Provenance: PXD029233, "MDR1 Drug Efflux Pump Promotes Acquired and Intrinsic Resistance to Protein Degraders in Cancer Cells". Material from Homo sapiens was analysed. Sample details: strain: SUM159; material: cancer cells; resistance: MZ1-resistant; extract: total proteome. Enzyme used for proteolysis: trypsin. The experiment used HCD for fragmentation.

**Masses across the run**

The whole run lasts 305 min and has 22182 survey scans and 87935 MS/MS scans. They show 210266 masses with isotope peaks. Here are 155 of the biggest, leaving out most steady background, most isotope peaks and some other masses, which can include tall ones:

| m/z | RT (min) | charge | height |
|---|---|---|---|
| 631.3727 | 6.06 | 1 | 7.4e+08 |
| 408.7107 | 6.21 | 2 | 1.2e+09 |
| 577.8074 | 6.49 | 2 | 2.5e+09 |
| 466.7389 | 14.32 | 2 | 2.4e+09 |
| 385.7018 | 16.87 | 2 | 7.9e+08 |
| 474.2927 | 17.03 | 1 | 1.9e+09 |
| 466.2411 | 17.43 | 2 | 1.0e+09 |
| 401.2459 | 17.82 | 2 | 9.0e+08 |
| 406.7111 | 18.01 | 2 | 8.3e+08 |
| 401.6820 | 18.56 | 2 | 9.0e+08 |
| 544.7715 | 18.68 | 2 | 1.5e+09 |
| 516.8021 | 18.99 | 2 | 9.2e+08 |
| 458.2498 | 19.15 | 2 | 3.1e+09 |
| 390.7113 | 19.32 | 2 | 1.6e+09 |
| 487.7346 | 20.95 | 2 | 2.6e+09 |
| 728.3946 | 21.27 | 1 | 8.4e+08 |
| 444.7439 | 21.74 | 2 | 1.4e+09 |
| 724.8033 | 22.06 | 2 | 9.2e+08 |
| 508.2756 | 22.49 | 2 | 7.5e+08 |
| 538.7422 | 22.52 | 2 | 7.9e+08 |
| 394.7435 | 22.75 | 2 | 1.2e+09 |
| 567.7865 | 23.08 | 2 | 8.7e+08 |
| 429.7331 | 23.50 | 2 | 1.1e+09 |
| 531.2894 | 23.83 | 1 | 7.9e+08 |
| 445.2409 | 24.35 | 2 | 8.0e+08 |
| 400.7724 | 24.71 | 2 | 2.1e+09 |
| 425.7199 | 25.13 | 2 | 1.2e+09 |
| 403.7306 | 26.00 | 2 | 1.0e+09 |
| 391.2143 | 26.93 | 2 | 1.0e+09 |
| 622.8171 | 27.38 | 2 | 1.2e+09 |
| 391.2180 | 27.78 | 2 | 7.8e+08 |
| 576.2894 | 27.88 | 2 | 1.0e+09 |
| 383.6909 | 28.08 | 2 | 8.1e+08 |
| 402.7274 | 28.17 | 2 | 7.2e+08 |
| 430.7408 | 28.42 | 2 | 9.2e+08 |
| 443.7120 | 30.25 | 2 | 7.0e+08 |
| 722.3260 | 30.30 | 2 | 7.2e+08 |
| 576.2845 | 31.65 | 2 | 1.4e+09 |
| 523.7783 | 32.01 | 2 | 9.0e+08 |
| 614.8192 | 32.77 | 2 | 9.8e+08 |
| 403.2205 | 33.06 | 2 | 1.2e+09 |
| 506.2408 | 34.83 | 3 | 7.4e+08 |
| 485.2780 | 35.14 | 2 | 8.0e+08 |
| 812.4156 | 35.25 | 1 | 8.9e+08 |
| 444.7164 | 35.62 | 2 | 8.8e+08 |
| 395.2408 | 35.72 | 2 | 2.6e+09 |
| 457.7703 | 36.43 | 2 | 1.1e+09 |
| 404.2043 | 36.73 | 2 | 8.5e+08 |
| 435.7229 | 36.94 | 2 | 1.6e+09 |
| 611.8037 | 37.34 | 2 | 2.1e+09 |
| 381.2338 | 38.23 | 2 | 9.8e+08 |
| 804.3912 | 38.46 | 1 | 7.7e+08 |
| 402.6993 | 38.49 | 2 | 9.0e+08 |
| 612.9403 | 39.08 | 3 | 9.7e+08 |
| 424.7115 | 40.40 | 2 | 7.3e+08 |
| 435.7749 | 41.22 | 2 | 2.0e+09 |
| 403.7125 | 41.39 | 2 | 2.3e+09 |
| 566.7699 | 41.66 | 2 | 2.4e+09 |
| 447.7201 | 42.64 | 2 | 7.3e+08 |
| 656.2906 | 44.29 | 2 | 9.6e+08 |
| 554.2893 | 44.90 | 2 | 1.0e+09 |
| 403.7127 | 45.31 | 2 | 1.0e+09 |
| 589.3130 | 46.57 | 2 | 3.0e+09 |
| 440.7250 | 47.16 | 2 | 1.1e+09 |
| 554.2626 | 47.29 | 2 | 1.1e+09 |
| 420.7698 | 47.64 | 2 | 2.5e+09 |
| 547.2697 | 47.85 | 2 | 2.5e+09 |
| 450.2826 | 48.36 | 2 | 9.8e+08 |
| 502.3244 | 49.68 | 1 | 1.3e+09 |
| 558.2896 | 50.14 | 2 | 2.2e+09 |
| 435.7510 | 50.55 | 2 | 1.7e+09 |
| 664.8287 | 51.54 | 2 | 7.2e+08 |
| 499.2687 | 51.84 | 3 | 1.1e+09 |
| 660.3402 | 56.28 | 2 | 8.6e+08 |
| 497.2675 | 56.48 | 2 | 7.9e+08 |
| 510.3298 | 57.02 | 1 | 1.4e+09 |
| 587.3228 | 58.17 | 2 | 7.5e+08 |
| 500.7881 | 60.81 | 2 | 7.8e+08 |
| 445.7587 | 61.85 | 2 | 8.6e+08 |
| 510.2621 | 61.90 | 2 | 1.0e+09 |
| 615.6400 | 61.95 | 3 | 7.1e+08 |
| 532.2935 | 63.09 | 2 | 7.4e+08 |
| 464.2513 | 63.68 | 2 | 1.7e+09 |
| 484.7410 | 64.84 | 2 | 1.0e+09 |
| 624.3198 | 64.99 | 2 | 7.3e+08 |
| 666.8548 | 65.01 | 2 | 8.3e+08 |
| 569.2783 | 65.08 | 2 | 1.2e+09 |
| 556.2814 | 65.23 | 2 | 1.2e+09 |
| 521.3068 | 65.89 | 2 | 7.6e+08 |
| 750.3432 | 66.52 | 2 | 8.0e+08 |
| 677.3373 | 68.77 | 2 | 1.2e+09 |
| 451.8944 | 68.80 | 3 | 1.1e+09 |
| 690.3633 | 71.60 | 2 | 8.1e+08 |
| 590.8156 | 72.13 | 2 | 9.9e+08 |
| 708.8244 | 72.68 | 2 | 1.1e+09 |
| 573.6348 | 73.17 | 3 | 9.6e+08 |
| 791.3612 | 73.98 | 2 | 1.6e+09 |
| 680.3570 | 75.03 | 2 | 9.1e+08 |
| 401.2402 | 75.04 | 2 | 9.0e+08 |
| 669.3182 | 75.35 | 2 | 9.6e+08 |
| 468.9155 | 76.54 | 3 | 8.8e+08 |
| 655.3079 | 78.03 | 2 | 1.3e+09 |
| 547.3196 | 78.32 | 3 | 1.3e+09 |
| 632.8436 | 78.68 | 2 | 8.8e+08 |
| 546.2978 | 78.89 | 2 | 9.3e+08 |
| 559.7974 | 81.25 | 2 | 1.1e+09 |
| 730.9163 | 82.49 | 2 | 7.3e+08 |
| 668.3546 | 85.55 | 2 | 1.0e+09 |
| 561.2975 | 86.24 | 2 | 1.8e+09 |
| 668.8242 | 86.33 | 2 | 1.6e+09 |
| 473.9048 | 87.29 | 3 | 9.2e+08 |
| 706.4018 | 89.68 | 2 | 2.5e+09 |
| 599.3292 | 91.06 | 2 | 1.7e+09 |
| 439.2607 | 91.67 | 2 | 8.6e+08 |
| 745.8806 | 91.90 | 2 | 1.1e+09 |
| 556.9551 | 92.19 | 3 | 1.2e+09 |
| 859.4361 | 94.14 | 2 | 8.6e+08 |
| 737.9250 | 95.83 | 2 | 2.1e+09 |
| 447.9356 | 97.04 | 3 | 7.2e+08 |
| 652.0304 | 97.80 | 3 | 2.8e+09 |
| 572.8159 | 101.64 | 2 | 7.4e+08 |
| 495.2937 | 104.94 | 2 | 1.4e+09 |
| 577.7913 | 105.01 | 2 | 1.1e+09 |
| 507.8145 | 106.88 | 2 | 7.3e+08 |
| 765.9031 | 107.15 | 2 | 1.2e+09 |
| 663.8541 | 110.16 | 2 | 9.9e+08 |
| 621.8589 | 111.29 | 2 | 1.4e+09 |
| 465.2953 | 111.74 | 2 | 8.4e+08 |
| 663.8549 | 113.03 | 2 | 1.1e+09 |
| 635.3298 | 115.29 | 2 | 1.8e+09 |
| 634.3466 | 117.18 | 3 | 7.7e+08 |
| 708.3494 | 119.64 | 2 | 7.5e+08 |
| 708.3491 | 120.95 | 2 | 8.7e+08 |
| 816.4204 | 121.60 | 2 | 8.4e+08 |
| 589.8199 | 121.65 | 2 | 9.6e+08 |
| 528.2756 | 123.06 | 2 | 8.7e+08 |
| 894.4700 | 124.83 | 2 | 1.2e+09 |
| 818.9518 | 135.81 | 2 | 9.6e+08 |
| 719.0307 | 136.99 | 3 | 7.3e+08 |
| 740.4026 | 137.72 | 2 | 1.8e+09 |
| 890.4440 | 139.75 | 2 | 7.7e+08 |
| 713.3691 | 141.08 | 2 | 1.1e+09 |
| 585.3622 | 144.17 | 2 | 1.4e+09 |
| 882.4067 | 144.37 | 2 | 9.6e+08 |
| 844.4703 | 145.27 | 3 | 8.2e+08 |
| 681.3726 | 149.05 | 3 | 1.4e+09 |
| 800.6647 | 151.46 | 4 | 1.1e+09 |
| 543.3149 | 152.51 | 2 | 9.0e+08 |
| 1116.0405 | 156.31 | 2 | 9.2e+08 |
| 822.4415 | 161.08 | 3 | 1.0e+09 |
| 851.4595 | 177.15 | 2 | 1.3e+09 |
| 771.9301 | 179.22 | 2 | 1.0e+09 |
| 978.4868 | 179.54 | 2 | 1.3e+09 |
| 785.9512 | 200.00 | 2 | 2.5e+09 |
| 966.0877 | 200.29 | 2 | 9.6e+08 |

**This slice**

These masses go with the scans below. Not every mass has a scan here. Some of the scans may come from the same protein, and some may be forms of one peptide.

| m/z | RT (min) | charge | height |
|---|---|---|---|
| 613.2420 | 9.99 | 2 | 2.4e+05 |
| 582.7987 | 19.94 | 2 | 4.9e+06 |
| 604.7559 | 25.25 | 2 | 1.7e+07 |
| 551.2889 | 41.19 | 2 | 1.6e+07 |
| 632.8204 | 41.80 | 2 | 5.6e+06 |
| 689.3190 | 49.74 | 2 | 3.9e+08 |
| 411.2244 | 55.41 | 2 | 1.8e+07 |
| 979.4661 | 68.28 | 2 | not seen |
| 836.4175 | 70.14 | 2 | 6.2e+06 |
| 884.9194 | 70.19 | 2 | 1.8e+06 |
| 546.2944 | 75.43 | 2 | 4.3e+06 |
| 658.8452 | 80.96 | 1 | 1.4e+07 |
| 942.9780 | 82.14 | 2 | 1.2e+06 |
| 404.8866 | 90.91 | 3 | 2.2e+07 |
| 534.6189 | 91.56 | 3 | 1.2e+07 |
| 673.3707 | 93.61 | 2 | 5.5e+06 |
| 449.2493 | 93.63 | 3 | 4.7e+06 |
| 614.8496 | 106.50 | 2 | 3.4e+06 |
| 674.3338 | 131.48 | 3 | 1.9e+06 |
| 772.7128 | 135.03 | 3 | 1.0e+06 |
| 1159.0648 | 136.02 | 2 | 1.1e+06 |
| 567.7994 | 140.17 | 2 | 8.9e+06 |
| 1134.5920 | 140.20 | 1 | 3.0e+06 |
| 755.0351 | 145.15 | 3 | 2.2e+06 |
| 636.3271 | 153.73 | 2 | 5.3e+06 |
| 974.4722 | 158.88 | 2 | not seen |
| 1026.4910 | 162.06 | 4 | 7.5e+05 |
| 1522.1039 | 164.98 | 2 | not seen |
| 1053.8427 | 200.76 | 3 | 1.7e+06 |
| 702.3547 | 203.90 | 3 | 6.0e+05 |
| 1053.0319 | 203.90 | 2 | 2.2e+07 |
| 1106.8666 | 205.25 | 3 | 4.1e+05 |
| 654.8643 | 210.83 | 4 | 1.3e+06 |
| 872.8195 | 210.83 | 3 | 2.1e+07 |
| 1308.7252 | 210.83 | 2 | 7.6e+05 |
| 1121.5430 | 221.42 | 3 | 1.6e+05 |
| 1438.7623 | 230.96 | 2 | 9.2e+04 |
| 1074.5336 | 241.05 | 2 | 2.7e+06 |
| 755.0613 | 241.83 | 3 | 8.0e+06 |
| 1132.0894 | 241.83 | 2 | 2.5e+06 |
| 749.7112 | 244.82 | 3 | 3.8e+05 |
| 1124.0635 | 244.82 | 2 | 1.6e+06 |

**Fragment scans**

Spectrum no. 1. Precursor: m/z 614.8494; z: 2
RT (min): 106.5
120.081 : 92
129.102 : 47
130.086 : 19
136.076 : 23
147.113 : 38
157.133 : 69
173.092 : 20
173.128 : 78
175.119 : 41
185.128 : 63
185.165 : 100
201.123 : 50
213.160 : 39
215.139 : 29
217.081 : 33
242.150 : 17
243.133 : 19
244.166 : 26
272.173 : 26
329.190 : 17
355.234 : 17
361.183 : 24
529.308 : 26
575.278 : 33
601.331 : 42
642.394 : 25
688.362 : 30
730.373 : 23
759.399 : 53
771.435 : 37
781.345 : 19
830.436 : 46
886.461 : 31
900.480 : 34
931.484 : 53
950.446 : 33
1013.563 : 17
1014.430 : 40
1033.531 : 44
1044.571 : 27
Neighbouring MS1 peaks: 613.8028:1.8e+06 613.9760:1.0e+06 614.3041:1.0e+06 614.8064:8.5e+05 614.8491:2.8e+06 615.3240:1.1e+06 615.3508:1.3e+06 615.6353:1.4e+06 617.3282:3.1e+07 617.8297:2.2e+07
Peak identities:
a2 157.133
b2 185.128
y9 931.484
y7 759.399
y8 830.436
y1 175.119
y5 575.278
y6 688.362
y10 1044.571
y3 361.183
internal AAIV 355.234
Sequence: AILTAAIVDADR, confident, 99%

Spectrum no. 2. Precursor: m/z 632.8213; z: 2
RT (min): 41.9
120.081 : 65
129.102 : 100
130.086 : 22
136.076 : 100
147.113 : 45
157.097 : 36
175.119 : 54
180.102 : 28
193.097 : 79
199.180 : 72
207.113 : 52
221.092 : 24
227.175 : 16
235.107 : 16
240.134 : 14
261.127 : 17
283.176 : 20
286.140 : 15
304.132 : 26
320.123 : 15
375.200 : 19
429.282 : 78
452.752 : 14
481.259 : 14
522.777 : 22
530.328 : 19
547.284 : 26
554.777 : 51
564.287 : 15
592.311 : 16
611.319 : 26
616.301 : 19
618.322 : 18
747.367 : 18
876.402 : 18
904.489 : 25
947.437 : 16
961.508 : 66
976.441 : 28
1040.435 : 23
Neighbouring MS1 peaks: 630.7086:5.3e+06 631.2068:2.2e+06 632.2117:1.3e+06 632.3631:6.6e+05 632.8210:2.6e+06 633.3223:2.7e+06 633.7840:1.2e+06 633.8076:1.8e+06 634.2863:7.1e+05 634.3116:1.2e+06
Peak identities:
a1 129.102
imm Y 136.076
y4 429.282
y9 961.508
y10^2 554.777
y1 147.113
b1 157.097
b2 304.132
y8 904.489
y10-CH4SO^2 522.777
y1-NH3 130.086
internal PGK 283.176
y5 530.328
b2-CH4SO 240.134
y8^2 452.752
y9^2 481.259
Sequence: [Carbamyl]-IM[Oxidation]GPNYTPGKK, probable, 85%

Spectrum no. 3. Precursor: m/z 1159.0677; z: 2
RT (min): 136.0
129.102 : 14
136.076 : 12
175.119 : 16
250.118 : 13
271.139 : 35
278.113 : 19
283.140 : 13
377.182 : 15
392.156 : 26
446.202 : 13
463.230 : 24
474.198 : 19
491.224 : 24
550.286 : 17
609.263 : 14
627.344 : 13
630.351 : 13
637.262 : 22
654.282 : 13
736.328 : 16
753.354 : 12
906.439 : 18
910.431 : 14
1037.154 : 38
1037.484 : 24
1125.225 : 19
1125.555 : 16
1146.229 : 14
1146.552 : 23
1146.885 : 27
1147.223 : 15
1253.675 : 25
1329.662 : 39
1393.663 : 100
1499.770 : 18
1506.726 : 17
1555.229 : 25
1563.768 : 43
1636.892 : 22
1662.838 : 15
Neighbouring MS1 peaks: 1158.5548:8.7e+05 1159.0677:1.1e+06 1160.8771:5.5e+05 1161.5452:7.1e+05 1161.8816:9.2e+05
Peak identities:
y13 1393.663
y15 1563.768
y13-CH4SO 1329.662
b4 392.156
b5 491.224
a5 463.230
b6-NH3 637.262
b2 278.113
b5-NH3 474.198
b9-NH3 906.439
y15-CH4SO 1499.770
y5 550.286
y14 1506.726
b7-NH3 736.328
y16 1662.838
internal YGGV 377.182
y1-H2O 129.102
y8 910.431
a2 250.118
b6 654.282
imm Y 136.076
b7 753.354
Sequence: NYGGVYVGLPSEAVNM[Oxidation]VSSQTK isolated at M+1, probable, 90%

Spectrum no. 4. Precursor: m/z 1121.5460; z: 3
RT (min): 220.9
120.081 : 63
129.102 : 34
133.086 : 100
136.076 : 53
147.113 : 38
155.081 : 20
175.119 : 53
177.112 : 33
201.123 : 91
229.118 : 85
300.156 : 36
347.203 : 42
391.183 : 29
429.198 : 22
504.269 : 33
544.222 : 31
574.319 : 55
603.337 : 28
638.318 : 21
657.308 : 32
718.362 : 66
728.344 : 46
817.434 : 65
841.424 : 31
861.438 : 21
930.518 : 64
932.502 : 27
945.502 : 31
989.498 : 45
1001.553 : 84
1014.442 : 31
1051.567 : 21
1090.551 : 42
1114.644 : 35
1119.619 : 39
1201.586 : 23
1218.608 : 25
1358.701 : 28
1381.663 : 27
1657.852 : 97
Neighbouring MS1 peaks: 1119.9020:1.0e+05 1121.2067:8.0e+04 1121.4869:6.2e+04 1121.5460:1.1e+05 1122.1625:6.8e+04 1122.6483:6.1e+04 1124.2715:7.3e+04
Peak identities:
y1 175.119
imm Y 136.076
y10 989.498
y11 1090.551
y3 347.203
y13 1381.663
y12 1218.608
y12-NH3 1201.586
y8 861.438
Sequence: LETTWMTAVGLSEM[Oxidation]AAEAAYQTGADQASITAR isolated at M+2, unlikely, 30%; else LETTWM[Oxidation]TAVGLSEMAAEAAYQTGADQASITAR isolated at M+2, unlikely, 30%
Localization is not certain.

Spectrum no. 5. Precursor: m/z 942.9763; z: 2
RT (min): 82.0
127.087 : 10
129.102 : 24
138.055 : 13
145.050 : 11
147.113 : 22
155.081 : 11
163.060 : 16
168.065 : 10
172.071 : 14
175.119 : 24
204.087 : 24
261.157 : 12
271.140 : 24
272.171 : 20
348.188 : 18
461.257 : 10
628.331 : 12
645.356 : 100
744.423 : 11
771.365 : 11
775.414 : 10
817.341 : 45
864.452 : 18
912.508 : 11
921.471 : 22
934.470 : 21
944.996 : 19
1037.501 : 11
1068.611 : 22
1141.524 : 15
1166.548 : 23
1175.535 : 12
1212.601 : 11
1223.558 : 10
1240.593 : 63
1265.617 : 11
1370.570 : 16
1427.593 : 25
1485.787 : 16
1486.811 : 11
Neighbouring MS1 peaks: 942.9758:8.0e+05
Peak identities:
y6 645.356
b12 1240.593
b8 817.341
y1-H2O 129.102
y10 1068.611
y1 147.113
parent-NH3^2 934.470
y3 348.188
b11 1141.524
b2 172.071
y6-NH3 628.331
y2 261.157
a12 1212.601
y7 744.423
b12-NH3 1223.558
Sequence: [Carbamyl]-GASGTREDPNLVPSISNK, unlikely, 35%

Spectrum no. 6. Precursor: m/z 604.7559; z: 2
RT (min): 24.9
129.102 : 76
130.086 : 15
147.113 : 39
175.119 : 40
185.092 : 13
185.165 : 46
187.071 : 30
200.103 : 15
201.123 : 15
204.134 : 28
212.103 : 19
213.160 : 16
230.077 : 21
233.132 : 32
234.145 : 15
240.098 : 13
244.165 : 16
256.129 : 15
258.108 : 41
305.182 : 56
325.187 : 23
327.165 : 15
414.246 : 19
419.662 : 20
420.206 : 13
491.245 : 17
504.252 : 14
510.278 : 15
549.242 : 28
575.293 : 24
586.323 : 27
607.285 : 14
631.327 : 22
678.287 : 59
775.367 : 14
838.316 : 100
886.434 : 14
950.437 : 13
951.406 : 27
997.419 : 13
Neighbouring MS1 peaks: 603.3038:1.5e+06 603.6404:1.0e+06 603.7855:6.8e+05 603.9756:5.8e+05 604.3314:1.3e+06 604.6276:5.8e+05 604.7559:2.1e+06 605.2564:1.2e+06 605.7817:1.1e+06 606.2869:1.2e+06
Peak identities:
y6 838.316
y5 678.287
b3 258.108
y1 175.119
b2 187.071
y4 549.242
y7 951.406
y6^2 419.662
y3 420.206
b3-H2O 240.098
Sequence: EGALC[Carbamidomethyl]EENMR, confident, 99%

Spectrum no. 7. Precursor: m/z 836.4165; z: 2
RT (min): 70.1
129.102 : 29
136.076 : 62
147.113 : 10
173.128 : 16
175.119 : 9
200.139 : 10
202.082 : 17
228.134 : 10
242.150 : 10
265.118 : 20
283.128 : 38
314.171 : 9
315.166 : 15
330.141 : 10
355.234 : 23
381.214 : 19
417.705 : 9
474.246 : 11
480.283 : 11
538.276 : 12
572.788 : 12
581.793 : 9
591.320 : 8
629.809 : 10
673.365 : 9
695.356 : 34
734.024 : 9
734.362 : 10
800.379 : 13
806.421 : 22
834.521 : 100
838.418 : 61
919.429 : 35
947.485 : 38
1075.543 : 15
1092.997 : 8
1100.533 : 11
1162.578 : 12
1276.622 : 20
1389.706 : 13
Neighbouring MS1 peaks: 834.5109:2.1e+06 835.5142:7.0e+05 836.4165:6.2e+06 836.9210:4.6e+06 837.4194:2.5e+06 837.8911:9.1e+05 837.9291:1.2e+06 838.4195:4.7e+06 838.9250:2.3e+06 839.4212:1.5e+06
Peak identities:
imm Y 136.076
y2 283.128
b8 947.485
b12^2 695.356
y2-H2O 265.118
b11 1276.622
internal SN 202.082
internal SNI 315.166
b9 1075.543
b12 1389.706
b9^2 538.276
b10-H2O^2 572.788
b10 1162.578
b8^2 474.246
internal NI 228.134
b11-H2O^2 629.809
internal IQ 242.150
internal QSN 330.141
internal NI-CO 200.139
b7^2 417.705
b10^2 581.793
b5 591.320
Sequence: KLM[Oxidation]TTNEIQSNIYT, confident, 99%

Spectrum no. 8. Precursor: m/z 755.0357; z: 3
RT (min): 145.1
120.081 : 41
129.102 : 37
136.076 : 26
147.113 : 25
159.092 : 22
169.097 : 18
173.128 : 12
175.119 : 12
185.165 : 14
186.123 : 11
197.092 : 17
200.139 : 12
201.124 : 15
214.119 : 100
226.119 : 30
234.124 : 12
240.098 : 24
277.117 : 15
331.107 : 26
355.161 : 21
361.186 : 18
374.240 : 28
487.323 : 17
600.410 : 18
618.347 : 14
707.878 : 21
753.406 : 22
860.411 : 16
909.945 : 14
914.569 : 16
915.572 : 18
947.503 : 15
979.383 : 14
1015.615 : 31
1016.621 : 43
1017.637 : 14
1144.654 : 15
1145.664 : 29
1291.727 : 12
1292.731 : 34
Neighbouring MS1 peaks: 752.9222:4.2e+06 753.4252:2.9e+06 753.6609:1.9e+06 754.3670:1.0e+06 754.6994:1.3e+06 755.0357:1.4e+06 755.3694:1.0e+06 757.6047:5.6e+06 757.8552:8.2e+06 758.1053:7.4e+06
Peak identities:
y1-H2O 129.102
y1 147.113
y13^2 707.878
y9 947.503
y6 618.347
Sequence: M[Oxidation]EEVAEAAPQELDTIALASEK isolated at M+2, possible, 50%

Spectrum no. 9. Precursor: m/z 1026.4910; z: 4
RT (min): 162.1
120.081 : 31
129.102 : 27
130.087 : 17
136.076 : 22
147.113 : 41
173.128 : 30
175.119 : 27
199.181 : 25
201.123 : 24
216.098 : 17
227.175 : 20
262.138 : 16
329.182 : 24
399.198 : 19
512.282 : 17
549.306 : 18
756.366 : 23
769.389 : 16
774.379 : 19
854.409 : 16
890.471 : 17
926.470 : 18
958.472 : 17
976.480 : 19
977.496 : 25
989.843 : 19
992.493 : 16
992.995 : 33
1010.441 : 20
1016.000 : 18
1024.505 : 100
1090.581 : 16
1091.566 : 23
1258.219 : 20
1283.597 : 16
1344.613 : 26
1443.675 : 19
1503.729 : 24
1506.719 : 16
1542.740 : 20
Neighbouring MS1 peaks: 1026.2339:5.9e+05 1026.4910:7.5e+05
Peak identities:
y1 147.113
imm F 120.081
y1-H2O 129.102
internal LNT 329.182
b7-H2O 756.366
imm Y 136.076
b7 774.379
internal PSPGPL 549.306
b9 958.472
y1-NH3 130.087
internal AGS 216.098
b8-NH3 854.409
y2 262.138
Sequence: TPQNFSVPSPGPLNTPVNPSSVM[Oxidation]SPAGSSQAEEQQYLDK isolated at M+1, unlikely, 35%; else TPQNFSVPSPGPLNTPVN[Deamidated]PSSVM[Oxidation]SPAGSSQAEEQQYLDK, unlikely, 10%
A deamidated peptide is hard to tell from a heavier isotope of the unmodified one.

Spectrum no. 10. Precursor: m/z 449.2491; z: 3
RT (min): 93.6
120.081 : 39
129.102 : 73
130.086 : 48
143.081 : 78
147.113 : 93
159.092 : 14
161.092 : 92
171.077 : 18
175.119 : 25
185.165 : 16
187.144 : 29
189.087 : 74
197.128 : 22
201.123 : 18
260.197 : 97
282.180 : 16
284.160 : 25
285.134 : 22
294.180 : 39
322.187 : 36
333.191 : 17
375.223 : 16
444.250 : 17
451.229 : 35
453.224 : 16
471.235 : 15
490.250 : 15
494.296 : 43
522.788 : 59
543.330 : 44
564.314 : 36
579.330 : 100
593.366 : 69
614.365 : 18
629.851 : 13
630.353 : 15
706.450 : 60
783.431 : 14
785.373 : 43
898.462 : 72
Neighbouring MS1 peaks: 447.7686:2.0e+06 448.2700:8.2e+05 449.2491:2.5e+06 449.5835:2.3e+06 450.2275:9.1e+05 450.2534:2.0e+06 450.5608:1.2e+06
Peak identities:
y10^2 579.330
y2 260.197
y1 147.113
a2 161.092
b2 189.087
y1-H2O 129.102
y9^2 522.788
y1-NH3 130.086
b3-H2O 284.160
b2-H2O 171.077
y3 375.223
y11^2 iso1 630.353
y4 490.250
y11^2 629.851
Sequence: STIGRDLIDDLK, confident, 99%

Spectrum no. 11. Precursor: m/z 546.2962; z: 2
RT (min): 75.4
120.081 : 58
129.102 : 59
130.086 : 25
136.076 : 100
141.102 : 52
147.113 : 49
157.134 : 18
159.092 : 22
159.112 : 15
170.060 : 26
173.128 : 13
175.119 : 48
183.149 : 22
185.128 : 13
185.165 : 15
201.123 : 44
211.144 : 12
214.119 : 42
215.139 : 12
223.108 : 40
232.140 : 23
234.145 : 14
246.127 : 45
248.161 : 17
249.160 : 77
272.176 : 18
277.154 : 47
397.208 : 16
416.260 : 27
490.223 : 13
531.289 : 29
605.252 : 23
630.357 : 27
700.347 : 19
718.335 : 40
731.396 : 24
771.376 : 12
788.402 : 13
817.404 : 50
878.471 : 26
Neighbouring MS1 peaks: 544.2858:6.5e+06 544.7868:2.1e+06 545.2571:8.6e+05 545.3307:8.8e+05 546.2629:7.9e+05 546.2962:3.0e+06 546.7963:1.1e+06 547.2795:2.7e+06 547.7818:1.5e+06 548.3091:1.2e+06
Peak identities:
imm F 120.081
y1 175.119
b2 214.119
y4 531.289
y5 630.357
y3 416.260
y7 878.471
Sequence: VNFTVDQIR, confident, 99%

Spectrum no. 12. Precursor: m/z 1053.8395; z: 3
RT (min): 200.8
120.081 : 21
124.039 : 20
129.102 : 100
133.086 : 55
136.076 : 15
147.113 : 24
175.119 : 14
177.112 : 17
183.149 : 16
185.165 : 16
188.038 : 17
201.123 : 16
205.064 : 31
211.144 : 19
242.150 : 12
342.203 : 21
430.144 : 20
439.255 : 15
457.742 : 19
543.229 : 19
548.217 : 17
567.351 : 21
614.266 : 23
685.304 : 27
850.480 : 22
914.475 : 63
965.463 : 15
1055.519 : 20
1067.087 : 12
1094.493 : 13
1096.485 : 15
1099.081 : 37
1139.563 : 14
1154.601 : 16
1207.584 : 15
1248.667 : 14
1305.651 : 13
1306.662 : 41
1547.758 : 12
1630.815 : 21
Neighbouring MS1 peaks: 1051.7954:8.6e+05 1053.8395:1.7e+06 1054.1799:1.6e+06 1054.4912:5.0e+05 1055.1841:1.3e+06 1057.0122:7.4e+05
Peak identities:
y1-H2O 129.102
y11 1306.662
y1 147.113
imm F 120.081
b4 548.217
b21^2 1207.584
imm Y 136.076
y14 1547.758
Sequence: C[Pyro-carbamidomethyl]KFEPPLFHPNVYPSGTVC[Carbamidomethyl]LSILEEDK, unlikely, 30%; else KFGPLGWNIC[Carbamidomethyl]YEFNDSDREC[Carbamidomethyl]ALLNLK, unlikely, 15%
Different peptides fit this precursor.

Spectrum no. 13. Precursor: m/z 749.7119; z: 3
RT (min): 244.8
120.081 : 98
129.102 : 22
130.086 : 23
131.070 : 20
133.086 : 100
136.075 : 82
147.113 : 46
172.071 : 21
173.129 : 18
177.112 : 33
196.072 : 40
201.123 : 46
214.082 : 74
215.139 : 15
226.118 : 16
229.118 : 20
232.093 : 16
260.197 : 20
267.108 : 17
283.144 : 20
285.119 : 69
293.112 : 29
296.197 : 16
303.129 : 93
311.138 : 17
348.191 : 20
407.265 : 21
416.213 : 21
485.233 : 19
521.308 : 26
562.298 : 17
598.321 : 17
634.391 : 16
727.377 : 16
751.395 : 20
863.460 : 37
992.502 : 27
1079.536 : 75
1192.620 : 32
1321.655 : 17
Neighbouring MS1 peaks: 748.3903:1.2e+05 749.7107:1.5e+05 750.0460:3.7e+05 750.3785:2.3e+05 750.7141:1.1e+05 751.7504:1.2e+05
Peak identities:
imm F 120.081
b3 303.129
imm Y 136.075
y9 1079.536
b2-H2O 214.082
b3-H2O 285.119
y1 147.113
internal IS 201.123
y7 863.460
y10 1192.620
internal YE 293.112
y8 992.502
y4 521.308
y1-NH3 130.086
y1-H2O 129.102
b4 416.213
y3 407.265
internal FY-CO 283.144
internal DL 229.118
internal SLF 348.191
y2 260.197
b5-H2O 485.233
internal IS-CO 173.129
b6-H2O 598.321
internal FY 311.138
y11 1321.655
b2 232.093
y5 634.391
Sequence: [Carbamyl]-STAISLFYELSENDLNFIK, probable, 85%

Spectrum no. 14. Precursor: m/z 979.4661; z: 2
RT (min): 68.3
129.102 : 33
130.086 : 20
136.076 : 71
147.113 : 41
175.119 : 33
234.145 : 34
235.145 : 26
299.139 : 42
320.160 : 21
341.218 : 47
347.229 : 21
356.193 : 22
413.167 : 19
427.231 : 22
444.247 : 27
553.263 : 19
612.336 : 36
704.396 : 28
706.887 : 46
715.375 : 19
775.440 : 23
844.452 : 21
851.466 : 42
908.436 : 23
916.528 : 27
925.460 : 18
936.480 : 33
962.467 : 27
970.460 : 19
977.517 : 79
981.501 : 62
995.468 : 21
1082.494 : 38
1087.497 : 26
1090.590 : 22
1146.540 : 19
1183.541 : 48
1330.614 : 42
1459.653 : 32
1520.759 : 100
Peak identities:
imm Y 136.076
y1 147.113
y2 234.145
y1-H2O 129.102
y6 704.396
a2 235.145
b3 320.160
y3 347.229
y1-NH3 130.086
Sequence: VYGAQNEM[Oxidation]C[Carbamidomethyl]LATQQLSK isolated at M+1, probable, 85%

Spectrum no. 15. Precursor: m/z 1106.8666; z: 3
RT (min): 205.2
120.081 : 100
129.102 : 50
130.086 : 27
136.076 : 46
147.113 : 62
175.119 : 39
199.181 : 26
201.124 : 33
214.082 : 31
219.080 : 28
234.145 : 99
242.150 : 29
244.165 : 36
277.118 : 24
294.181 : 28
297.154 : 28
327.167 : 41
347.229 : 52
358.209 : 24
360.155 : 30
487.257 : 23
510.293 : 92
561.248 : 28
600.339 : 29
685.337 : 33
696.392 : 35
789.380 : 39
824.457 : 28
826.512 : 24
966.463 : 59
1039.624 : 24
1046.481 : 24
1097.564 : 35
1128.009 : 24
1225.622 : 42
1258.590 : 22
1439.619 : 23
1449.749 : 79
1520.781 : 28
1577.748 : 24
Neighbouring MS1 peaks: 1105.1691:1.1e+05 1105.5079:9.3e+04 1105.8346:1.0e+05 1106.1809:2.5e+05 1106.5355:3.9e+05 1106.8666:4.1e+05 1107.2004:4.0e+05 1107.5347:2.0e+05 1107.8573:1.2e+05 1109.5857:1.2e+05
Peak identities:
imm F 120.081
y1 147.113
y1-H2O 129.102
imm Y 136.076
b11 1225.622
y14^2 789.380
b6 561.248
y2 294.181
y1-NH3 130.086
y21^2 1128.009
y14 1577.748
y20^2 1046.481
internal PLEF 487.257
Sequence: SSTGDIIQFIYGGDGLDPAAM[Oxidation]EGKDEPLEFK isolated at M+2, possible, 60%

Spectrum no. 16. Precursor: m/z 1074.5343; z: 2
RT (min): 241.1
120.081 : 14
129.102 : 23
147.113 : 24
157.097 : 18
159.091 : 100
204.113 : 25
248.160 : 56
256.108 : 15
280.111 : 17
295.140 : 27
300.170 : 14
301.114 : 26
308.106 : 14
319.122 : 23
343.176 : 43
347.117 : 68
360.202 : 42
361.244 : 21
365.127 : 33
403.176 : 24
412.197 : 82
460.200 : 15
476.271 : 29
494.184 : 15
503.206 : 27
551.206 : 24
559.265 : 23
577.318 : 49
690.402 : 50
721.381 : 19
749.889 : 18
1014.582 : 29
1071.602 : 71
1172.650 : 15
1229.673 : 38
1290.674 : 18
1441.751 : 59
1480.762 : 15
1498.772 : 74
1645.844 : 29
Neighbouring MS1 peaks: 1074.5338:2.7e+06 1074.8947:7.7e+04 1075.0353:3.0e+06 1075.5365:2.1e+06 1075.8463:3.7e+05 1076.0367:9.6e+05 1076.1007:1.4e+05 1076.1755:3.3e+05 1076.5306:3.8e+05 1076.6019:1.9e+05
Peak identities:
imm W 159.091
y15 1498.772
y10 1071.602
internal WC[Carbamidomethyl] 347.117
y14 1441.751
y2 248.160
y6 690.402
y5 577.318
b2 343.176
y12 1229.673
internal C[Carbamidomethyl]FG 365.127
y9 1014.582
y16 1645.844
y4 476.271
b3 503.206
y1 147.113
internal WC[Carbamidomethyl]FG 551.206
a1 129.102
internal WC[Carbamidomethyl]-CO 319.122
y3 361.244
y14^2 721.381
y15^2 749.889
b1 157.097
internal C[Carbamidomethyl]F-CO 280.111
y11 1172.650
y15-H2O 1480.762
internal WC[Carbamidomethyl]F 494.184
internal C[Carbamidomethyl]F 308.106
imm F 120.081
Sequence: [Carbamyl]-IWC[Carbamidomethyl]FGPDGTGPNILTDITK, likely, 75%

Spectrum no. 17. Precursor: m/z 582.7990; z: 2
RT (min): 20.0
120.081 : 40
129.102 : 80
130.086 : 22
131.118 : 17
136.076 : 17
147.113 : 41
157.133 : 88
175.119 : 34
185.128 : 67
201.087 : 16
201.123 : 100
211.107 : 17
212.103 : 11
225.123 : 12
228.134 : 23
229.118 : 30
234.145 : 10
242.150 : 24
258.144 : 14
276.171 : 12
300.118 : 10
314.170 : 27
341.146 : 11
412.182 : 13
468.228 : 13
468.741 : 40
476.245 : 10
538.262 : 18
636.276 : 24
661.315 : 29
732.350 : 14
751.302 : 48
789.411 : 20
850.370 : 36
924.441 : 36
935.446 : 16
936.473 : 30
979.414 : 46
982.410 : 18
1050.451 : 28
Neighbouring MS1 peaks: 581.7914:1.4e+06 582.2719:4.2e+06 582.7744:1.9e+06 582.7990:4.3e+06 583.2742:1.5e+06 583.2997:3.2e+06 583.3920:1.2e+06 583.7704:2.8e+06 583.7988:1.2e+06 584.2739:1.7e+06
Peak identities:
a2 201.123
y1-H2O 129.102
y1 147.113
y7^2 468.741
imm F 120.081
y7 936.473
b2 229.118
y5 661.315
y1-NH3 130.086
y6 789.411
b2-H2O 211.107
y2-NH3 258.144
Sequence: DIFKEEQQK, confident, 99%

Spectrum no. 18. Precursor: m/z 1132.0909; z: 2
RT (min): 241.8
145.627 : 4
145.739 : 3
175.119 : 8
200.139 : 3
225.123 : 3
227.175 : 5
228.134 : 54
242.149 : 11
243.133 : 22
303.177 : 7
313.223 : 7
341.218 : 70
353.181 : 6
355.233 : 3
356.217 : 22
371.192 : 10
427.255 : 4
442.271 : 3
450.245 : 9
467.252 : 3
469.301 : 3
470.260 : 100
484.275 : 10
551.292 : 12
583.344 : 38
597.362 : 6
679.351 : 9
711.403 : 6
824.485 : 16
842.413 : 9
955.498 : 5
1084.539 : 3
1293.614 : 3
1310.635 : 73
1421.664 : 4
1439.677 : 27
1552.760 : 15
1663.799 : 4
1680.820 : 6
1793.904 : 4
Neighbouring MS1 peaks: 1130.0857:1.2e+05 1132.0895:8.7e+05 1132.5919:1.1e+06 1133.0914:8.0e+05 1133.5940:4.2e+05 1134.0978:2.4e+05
Peak identities:
b4 470.260
y10 1310.635
b3 341.218
b2 228.134
b5 583.344
y11 1439.677
internal LE 243.133
internal LLE 356.217
b7 824.485
y12 1552.760
y4 551.292
internal LQ 242.149
internal ELQ 371.192
internal LELQ 484.275
y6 842.413
y5 679.351
y3 450.245
y1 175.119
y2 303.177
a3 313.223
y13 1680.820
b6 711.403
internal ELQ-H2O 353.181
y7 955.498
internal LL 227.175
y14 1793.904
y13-NH3 1663.799
y11-H2O 1421.664
a2 200.139
y8 1084.539
internal LQL 355.233
internal LE-H2O 225.123
internal LLEL 469.301
y10-NH3 1293.614
Sequence: [Carbamyl]-ALLELQLEPEELYQTFQR, probable, 90%

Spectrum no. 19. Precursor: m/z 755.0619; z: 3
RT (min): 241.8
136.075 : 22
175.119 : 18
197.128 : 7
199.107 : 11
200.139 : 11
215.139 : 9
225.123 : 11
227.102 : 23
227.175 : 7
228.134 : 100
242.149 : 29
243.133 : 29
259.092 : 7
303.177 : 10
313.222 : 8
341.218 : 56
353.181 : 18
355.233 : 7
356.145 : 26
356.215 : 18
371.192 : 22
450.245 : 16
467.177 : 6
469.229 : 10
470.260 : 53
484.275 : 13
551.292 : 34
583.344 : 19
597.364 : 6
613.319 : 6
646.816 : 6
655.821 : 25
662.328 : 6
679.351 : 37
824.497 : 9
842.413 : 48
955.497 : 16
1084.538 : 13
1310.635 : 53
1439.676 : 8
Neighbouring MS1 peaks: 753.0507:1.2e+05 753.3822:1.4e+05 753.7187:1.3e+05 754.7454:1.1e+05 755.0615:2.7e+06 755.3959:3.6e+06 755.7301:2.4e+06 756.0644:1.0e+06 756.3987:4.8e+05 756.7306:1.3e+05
The same neutral mass as scan 18, in a different charge state and at about the same time. Recurring here: that scan's y3, y4, y5, y6, y7, y8, y10 and y11.
Peak identities:
b2 228.134
b3 341.218
y10 1310.635
b4 470.260
y6 842.413
y5 679.351
y4 551.292
internal LE 243.133
internal LQ 242.149
internal EPE 356.145
y10^2 655.821
internal EP 227.102
imm Y 136.075
internal ELQ 371.192
b5 583.344
internal LLE 356.215
internal ELQ-H2O 353.181
y1 175.119
y3 450.245
y7 955.497
y8 1084.538
internal LELQ 484.275
a2 200.139
internal EP-CO 199.107
internal LE-H2O 225.123
internal LEPE 469.229
y2 303.177
internal LE-CO 215.139
y11 1439.676
a3 313.222
internal EE 259.092
internal LQL 355.233
internal LL 227.175
y5-NH3 662.328
y10-H2O^2 646.816
Sequence: [Carbamyl]-ALLELQLEPEELYQTFQR, probable, 90%

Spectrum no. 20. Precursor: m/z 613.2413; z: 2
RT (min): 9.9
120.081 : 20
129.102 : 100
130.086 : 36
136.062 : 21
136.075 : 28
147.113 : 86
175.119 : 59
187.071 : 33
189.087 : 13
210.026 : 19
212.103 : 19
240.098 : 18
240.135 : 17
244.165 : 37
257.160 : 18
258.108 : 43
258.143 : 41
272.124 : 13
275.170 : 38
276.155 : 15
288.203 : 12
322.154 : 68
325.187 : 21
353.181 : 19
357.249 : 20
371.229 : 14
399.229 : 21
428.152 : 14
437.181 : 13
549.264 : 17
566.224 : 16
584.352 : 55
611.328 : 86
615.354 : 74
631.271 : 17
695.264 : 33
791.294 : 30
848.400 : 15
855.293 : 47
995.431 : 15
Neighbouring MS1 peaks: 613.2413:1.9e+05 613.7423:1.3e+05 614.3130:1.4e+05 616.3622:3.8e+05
Compared with scan 6, this peptide measures about 16.97 Da heavier. The peaks in common include scan 6's b2, b3 and y1. Moved by the same mass, divided by the ion's charge: scan 6's y3 to 437.181, y4 to 566.224, y5 to 695.264, y6 to 855.293, y6^2 to 428.152.
Peak identities:
y2 322.154
y1 175.119
y6 855.293
b3 258.108
b2 187.071
y5 695.264
y6-CH4SO 791.294
b4-H2O 353.181
b3-H2O 240.098
y5-CH4SO 631.271
y4 566.224
y6^2 428.152
y3 437.181
Sequence: EGALC[Carbamidomethyl]EEN[Deamidated]M[Oxidation]R, confident, 99%

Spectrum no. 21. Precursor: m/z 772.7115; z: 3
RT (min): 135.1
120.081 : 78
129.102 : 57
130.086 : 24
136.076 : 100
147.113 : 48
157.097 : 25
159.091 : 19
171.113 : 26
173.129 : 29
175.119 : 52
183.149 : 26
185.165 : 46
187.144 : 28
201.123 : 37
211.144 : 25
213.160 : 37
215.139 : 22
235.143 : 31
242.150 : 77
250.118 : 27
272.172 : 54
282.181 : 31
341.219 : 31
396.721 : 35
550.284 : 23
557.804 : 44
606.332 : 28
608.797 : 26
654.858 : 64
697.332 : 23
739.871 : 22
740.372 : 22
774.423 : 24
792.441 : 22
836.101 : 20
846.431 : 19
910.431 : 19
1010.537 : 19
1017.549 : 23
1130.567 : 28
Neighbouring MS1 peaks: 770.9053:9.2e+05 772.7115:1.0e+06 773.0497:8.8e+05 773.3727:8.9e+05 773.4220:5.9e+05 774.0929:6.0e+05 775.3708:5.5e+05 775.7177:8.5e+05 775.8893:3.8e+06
Peak identities:
imm Y 136.076
y1-H2O 129.102
y1 147.113
a2 250.118
y1-NH3 130.086
y13^2 697.332
y5 550.284
y8-CH4SO 846.431
y8 910.431
Sequence: NYGGVYVGLPSEAVNM[Oxidation]VSSQTK, possible, 60%

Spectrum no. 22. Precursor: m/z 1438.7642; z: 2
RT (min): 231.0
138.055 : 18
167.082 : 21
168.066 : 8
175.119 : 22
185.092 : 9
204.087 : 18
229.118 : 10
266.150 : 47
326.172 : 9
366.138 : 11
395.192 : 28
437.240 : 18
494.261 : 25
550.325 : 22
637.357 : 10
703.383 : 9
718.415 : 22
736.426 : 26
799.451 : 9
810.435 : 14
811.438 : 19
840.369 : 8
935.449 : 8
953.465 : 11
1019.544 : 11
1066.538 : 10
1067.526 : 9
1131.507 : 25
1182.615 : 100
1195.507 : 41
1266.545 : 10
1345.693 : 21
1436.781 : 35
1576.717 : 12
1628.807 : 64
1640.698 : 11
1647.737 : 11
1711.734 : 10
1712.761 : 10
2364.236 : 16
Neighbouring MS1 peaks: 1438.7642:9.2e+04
Peak identities:
y10 1182.615
y14 1628.807
b4-H2O 395.192
b5-H2O 494.261
y1 175.119
internal PPLEL 550.325
y11 1345.693
internal PPLE 437.240
y21 2364.236
b2 229.118
internal PPLELS 637.357
y6 799.451
b3 326.172
Sequence: DLPSVPPLELSVPADYPAQSPLWIDR isolated at M+1, probable, 90%

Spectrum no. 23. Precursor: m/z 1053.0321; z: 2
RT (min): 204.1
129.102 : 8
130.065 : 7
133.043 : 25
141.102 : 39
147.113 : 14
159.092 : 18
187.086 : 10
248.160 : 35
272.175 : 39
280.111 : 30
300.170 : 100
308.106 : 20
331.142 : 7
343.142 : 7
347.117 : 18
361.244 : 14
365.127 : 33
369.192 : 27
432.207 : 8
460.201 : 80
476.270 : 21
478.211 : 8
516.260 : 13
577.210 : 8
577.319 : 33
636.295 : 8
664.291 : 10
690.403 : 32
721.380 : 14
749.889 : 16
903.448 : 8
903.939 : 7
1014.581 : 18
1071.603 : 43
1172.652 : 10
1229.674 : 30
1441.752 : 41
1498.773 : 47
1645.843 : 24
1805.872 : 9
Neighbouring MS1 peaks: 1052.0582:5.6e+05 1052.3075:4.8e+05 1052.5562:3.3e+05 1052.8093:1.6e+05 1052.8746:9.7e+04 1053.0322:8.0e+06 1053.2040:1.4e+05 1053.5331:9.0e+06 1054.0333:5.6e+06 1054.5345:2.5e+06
Peak identities:
b2 300.170
b3 460.201
y15 1498.773
y10 1071.603
y14 1441.752
a2 272.175
y2 248.160
y5 577.319
internal C[Carbamidomethyl]FG 365.127
y6 690.403
internal C[Carbamidomethyl]F-CO 280.111
y12 1229.674
imm C(cam) 133.043
y16 1645.843
y4 476.270
internal C[Carbamidomethyl]F 308.106
y9 1014.581
internal WC[Carbamidomethyl] 347.117
imm W 159.092
y15^2 749.889
y3 361.244
y1 147.113
y14^2 721.380
b5 664.291
y11 1172.652
y17 1805.872
y17^2 903.448
y1-H2O 129.102
a3 432.207
a5 636.295
Sequence: IWC[Carbamidomethyl]FGPDGTGPNILTDITK, probable, 90%

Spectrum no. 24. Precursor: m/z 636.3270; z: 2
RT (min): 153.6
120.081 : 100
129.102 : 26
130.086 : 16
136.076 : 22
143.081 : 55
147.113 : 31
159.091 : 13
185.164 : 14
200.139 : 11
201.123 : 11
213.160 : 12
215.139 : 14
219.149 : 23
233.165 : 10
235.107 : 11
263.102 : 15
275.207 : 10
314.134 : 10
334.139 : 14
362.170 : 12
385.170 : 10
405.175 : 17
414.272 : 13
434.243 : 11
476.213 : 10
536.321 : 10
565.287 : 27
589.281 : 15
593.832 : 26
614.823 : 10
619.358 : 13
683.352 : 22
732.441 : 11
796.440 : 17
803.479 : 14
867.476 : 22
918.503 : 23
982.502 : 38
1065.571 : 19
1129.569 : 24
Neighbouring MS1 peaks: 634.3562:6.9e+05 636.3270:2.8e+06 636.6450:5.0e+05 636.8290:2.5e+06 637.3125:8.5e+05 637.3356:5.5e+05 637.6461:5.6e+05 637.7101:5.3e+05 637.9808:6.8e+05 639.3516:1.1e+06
Peak identities:
imm F 120.081
b1 143.081
y8 982.502
y1 147.113
y9^2 565.287
y1-H2O 129.102
y9 1129.569
y8-CH4SO 918.503
y7 867.476
y5 683.352
y9-CH4SO 1065.571
b3 405.175
y6 796.440
y1-NH3 130.086
internal FD 263.102
internal FDA 334.139
y7-CH4SO 803.479
y5-CH4SO 619.358
y6-CH4SO 732.441
internal FD-CO 235.107
y7^2 434.243
b4 476.213
y4 536.321
y2 275.207
Sequence: [Carbamyl]-VFDAIM[Oxidation]NFKK, probable, 90%

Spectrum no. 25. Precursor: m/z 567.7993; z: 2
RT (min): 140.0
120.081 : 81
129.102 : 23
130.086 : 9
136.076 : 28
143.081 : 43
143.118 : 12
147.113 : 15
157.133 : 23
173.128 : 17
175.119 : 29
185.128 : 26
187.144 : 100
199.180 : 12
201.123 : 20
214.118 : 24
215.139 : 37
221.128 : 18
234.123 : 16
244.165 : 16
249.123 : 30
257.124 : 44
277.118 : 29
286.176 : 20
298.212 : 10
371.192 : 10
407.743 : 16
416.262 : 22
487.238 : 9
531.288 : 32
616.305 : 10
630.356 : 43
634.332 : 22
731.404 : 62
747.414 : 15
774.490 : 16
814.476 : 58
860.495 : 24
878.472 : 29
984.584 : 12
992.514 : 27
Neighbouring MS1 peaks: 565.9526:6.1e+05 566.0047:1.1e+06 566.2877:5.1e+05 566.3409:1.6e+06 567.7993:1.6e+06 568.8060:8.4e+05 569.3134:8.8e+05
Against scan 11, this peptide measures about 43.01 Da heavier. The peaks in common include scan 11's y1, y3, y4, y5 and y7. Shifted by that mass: that scan's b2 to 257.124.
Peak identities:
imm F 120.081
y6 731.404
b2 257.124
b1 143.081
y5 630.356
y4 531.288
y7 878.472
y1 175.119
y8 992.514
y3 416.262
Sequence: [Carbamyl]-VNFTVDQIR, probable, 85%

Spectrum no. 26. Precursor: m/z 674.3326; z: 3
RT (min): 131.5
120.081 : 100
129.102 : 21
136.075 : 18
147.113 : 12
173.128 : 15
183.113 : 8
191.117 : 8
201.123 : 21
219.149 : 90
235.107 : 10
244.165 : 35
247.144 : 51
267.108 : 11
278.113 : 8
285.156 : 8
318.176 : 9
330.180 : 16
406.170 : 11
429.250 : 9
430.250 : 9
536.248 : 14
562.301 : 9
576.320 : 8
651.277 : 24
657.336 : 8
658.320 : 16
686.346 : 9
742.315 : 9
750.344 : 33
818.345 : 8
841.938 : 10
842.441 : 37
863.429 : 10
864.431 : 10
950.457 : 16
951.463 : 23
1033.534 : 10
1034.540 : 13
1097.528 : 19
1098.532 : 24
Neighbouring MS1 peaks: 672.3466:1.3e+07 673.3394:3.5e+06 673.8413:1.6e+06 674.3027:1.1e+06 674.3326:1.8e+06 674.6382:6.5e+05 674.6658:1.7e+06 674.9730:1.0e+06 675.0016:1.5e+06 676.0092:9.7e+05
Peak identities: none
Sequence: unknown

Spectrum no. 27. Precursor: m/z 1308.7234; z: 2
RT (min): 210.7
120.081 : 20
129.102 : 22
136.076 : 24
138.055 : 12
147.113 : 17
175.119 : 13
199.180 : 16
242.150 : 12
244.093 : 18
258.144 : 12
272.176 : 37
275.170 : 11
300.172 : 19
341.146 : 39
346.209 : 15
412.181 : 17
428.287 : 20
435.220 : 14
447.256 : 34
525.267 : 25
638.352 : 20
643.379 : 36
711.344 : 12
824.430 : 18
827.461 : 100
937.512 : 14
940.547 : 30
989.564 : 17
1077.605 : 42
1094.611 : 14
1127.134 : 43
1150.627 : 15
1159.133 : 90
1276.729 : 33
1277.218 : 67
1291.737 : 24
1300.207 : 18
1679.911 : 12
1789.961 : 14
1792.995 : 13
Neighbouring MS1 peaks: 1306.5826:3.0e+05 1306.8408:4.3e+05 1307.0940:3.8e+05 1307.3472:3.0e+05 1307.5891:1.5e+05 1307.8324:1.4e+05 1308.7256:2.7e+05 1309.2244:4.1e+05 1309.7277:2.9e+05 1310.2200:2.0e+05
Peak identities:
y8 827.461
y22^2 1159.133
y22-CH4SO^2 1127.134
y10 1077.605
internal PAGD 341.146
a2 272.176
y6 643.379
y4 447.256
y9 940.547
internal PAGDAL 525.267
y12 1291.737
y1-H2O 129.102
b2 300.172
parent-NH3^2 1300.207
internal AGD 244.093
b8 824.430
internal PAGDA 412.181
y1 147.113
y3 346.209
y22-NH3^2 1150.627
b9 937.512
b16 1789.961
y16 1792.995
internal LQ 242.150
y15 1679.911
y2-NH3 258.144
b7 711.344
y2 275.170
Sequence: WLPAGDALLQM[Oxidation]ITIHLPSPVTAQK, confident, 99%

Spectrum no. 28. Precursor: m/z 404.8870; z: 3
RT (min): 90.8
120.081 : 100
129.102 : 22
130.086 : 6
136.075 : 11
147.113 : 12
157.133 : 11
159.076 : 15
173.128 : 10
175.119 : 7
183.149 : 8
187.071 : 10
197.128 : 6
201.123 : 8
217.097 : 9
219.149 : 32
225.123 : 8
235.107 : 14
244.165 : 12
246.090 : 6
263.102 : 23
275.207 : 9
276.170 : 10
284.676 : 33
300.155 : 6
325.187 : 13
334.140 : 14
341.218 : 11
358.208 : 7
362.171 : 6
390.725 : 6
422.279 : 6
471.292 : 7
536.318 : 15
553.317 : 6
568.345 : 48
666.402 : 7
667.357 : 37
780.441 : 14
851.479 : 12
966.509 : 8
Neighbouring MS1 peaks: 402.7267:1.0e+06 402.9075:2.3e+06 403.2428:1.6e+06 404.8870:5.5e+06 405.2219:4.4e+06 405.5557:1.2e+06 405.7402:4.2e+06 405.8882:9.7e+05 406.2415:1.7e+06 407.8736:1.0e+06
Compared with scan 24, this peptide measures about 59.00 Da lighter. The peaks in common include that scan's y1, y2 and y4.
Peak identities:
imm F 120.081
y5 667.357
a2 219.149
internal FD 263.102
y1-H2O 129.102
y4 536.318
internal DA-CO 159.076
internal FDA 334.140
y6 780.441
internal FD-CO 235.107
y1 147.113
y7 851.479
internal DA 187.071
internal FK 276.170
y2 275.207
y8 966.509
y1-NH3 130.086
internal MN 246.090
y3 422.279
internal DAI 300.155
y6^2 390.725
b3 362.171
Sequence: VFDAIMNFKK, confident, 99%

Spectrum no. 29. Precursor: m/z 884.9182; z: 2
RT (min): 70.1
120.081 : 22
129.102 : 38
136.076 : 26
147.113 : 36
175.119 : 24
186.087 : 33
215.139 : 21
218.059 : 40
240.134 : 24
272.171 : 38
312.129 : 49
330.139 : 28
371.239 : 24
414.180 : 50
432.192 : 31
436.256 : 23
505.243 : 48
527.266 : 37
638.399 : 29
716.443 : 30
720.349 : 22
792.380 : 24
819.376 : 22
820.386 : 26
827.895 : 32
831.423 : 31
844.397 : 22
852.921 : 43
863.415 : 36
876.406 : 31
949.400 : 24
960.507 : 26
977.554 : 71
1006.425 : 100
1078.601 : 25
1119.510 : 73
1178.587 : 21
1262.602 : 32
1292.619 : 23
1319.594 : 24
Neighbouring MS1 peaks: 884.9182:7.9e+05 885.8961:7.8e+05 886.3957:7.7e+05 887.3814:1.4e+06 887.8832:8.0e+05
Peak identities:
b4-H2O 312.129
parent-CH4SO^2 852.921
y1-H2O 129.102
y1 147.113
b2 186.087
y15^2 827.895
parent-NH3^2 876.406
y6 716.443
b4 330.139
y8 960.507
internal TLR 371.239
y14^2 792.380
y11 1292.619
y15-NH3^2 819.376
y12^2 720.349
imm F 120.081
y10 1178.587
Sequence: [Carbamyl]-AASGFNAM[Oxidation]EDAQTLRK, probable, 85%

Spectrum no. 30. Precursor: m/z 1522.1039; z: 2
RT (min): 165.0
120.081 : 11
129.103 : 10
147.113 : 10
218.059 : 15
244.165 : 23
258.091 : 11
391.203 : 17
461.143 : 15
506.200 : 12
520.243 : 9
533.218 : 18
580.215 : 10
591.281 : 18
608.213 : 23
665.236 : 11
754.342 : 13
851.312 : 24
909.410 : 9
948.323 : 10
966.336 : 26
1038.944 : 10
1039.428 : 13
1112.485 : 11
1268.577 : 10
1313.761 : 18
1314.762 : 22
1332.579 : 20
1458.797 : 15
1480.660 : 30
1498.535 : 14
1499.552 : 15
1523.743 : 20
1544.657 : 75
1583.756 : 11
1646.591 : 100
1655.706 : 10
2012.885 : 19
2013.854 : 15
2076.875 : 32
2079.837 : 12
Peak identities:
y13 1544.657
y17 2076.875
y13-CH4SO 1480.660
b8 966.336
b7 851.312
y2 244.165
b5 608.213
y11 1332.579
y5 591.281
internal PC[Carbamidomethyl]FQ 533.218
y3 391.203
b2 218.059
b4 461.143
b12 1498.535
y6 754.342
internal DFGW 506.200
internal PC[Carbamidomethyl] 258.091
b6 665.236
y9 1112.485
imm F 120.081
y17^2 1038.944
y11-CH4SO 1268.577
b8-H2O 948.323
y1-H2O 129.103
y14-NH3 1655.706
y1 147.113
a5 580.215
y4 520.243
Sequence: GC[Carbamidomethyl]QDFGWDPC[Carbamidomethyl]FQPDGYEQTYAEM[Oxidation]PK isolated at M+1, confident, 98%

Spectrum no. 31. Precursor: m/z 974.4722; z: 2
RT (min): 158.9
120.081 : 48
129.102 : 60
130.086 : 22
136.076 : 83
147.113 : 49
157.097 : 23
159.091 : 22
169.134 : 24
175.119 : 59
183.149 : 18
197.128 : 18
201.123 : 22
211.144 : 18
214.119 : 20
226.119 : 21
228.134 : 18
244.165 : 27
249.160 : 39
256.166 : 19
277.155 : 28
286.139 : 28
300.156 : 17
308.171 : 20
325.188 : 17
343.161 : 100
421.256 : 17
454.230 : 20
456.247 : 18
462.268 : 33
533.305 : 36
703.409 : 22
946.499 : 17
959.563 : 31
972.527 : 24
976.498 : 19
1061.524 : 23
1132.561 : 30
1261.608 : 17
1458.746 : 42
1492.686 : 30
Peak identities:
b3 343.161
a1 129.102
y1 175.119
y5 533.305
y4 462.268
y15 1492.686
y11 1132.561
b2 286.139
y10 1061.524
b1 157.097
internal TV 201.123
y7 703.409
b4 456.247
internal GLG 228.134
y9 946.499
internal EGL 300.156
y12 1261.608
Sequence: [Carbamyl]-LEGLGSSEADQDGLASTVR, probable, 90%

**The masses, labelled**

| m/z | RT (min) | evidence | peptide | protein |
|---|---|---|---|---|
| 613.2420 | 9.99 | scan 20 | EGALC[Carbamidomethyl]EEN[Deamidated]M[Oxidation]R | EEF2 |
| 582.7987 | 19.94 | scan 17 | DIFKEEQQK | GPAT3 |
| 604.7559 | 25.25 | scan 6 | EGALC[Carbamidomethyl]EENMR | EEF2 |
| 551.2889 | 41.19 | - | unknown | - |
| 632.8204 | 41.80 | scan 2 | [Carbamyl]-IM[Oxidation]GPNYTPGKK | EEF2 |
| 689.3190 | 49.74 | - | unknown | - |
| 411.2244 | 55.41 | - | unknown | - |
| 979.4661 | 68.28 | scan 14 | VYGAQNEM[Oxidation]C[Carbamidomethyl]LATQQLSK isolated at M+1 | APPL2 |
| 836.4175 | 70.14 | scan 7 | KLM[Oxidation]TTNEIQSNIYT | PSMG1 |
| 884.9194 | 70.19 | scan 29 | [Carbamyl]-AASGFNAM[Oxidation]EDAQTLRK | ANXA4 |
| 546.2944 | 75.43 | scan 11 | VNFTVDQIR | EEF2 |
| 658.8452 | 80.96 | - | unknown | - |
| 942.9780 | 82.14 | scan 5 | [Carbamyl]-GASGTREDPNLVPSISNK (only a guess) | COX5B, if the peptide is right |
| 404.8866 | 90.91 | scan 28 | VFDAIMNFKK | EEF2 |
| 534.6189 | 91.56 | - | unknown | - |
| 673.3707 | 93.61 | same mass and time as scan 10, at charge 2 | STIGRDLIDDLK | ANXA4 |
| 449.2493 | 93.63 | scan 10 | STIGRDLIDDLK | ANXA4 |
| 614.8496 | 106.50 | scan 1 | AILTAAIVDADR | CDC42BPB |
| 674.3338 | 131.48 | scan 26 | unknown | - |
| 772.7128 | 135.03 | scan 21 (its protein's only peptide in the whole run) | NYGGVYVGLPSEAVNM[Oxidation]VSSQTK (uncertain) | OCC1, if the peptide is right (rests on one peptide) |
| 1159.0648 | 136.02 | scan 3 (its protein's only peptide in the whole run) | NYGGVYVGLPSEAVNM[Oxidation]VSSQTK isolated at M+1 | OCC1 (rests on one peptide) |
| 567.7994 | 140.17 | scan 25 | [Carbamyl]-VNFTVDQIR | EEF2 |
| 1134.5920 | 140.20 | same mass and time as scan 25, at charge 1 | [Carbamyl]-VNFTVDQIR | EEF2 |
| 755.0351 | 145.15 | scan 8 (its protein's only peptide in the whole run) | M[Oxidation]EEVAEAAPQELDTIALASEK isolated at M+2 (uncertain) | RPUSD2, if the peptide is right (rests on one peptide) |
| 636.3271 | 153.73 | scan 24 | [Carbamyl]-VFDAIM[Oxidation]NFKK | EEF2 |
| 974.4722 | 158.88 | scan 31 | [Carbamyl]-LEGLGSSEADQDGLASTVR | CKAP4 |
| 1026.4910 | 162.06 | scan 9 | TPQNFSVPSPGPLNTPVNPSSVM[Oxidation]SPAGSSQAEEQQYLDK isolated at M+1 (only a guess) | MED15, if the peptide is right |
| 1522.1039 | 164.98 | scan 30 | GC[Carbamidomethyl]QDFGWDPC[Carbamidomethyl]FQPDGYEQTYAEM[Oxidation]PK isolated at M+1 | ITPA |
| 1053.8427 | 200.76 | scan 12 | C[Pyro-carbamidomethyl]KFEPPLFHPNVYPSGTVC[Carbamidomethyl]LSILEEDK (only a guess) | UBE2I, if the peptide is right |
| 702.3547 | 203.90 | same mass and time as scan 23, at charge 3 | IWC[Carbamidomethyl]FGPDGTGPNILTDITK | EEF2 |
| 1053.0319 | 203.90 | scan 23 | IWC[Carbamidomethyl]FGPDGTGPNILTDITK | EEF2 |
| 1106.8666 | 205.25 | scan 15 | SSTGDIIQFIYGGDGLDPAAM[Oxidation]EGKDEPLEFK isolated at M+2 (uncertain) | POLR3A, if the peptide is right |
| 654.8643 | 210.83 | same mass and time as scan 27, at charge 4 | WLPAGDALLQM[Oxidation]ITIHLPSPVTAQK | EEF2 |
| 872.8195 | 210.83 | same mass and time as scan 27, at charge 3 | WLPAGDALLQM[Oxidation]ITIHLPSPVTAQK | EEF2 |
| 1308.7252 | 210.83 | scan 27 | WLPAGDALLQM[Oxidation]ITIHLPSPVTAQK | EEF2 |
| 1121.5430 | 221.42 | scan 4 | LETTWMTAVGLSEM[Oxidation]AAEAAYQTGADQASITAR isolated at M+2 (only a guess) | DIABLO, if the peptide is right |
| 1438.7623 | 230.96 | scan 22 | DLPSVPPLELSVPADYPAQSPLWIDR isolated at M+1 | MED15 |
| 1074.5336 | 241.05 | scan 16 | [Carbamyl]-IWC[Carbamidomethyl]FGPDGTGPNILTDITK (uncertain) | EEF2, if the peptide is right |
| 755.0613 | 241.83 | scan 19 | [Carbamyl]-ALLELQLEPEELYQTFQR | EEF2 |
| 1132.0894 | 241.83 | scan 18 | [Carbamyl]-ALLELQLEPEELYQTFQR | EEF2 |
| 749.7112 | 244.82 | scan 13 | [Carbamyl]-STAISLFYELSENDLNFIK | EEF2 |
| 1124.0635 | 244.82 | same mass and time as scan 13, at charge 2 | [Carbamyl]-STAISLFYELSENDLNFIK | EEF2 |

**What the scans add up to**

- Scans 2, 6, 11, 13, 18, 19, 20, 23, 24, 25, 27 and 28: 8 peptides of Elongation factor 2 (EEF2, P13639). These scans cover residues 2-10, 72-90, 163-180, 300-309, 343-366, 429-439, 649-667 and 689-698 of its 858 residues. Scan 16 may belong here too.
- Scans 10 and 29: 2 peptides of Annexin A4 (ANXA4, P09525). These scans cover residues 10-25 and 58-69 of its 319 residues.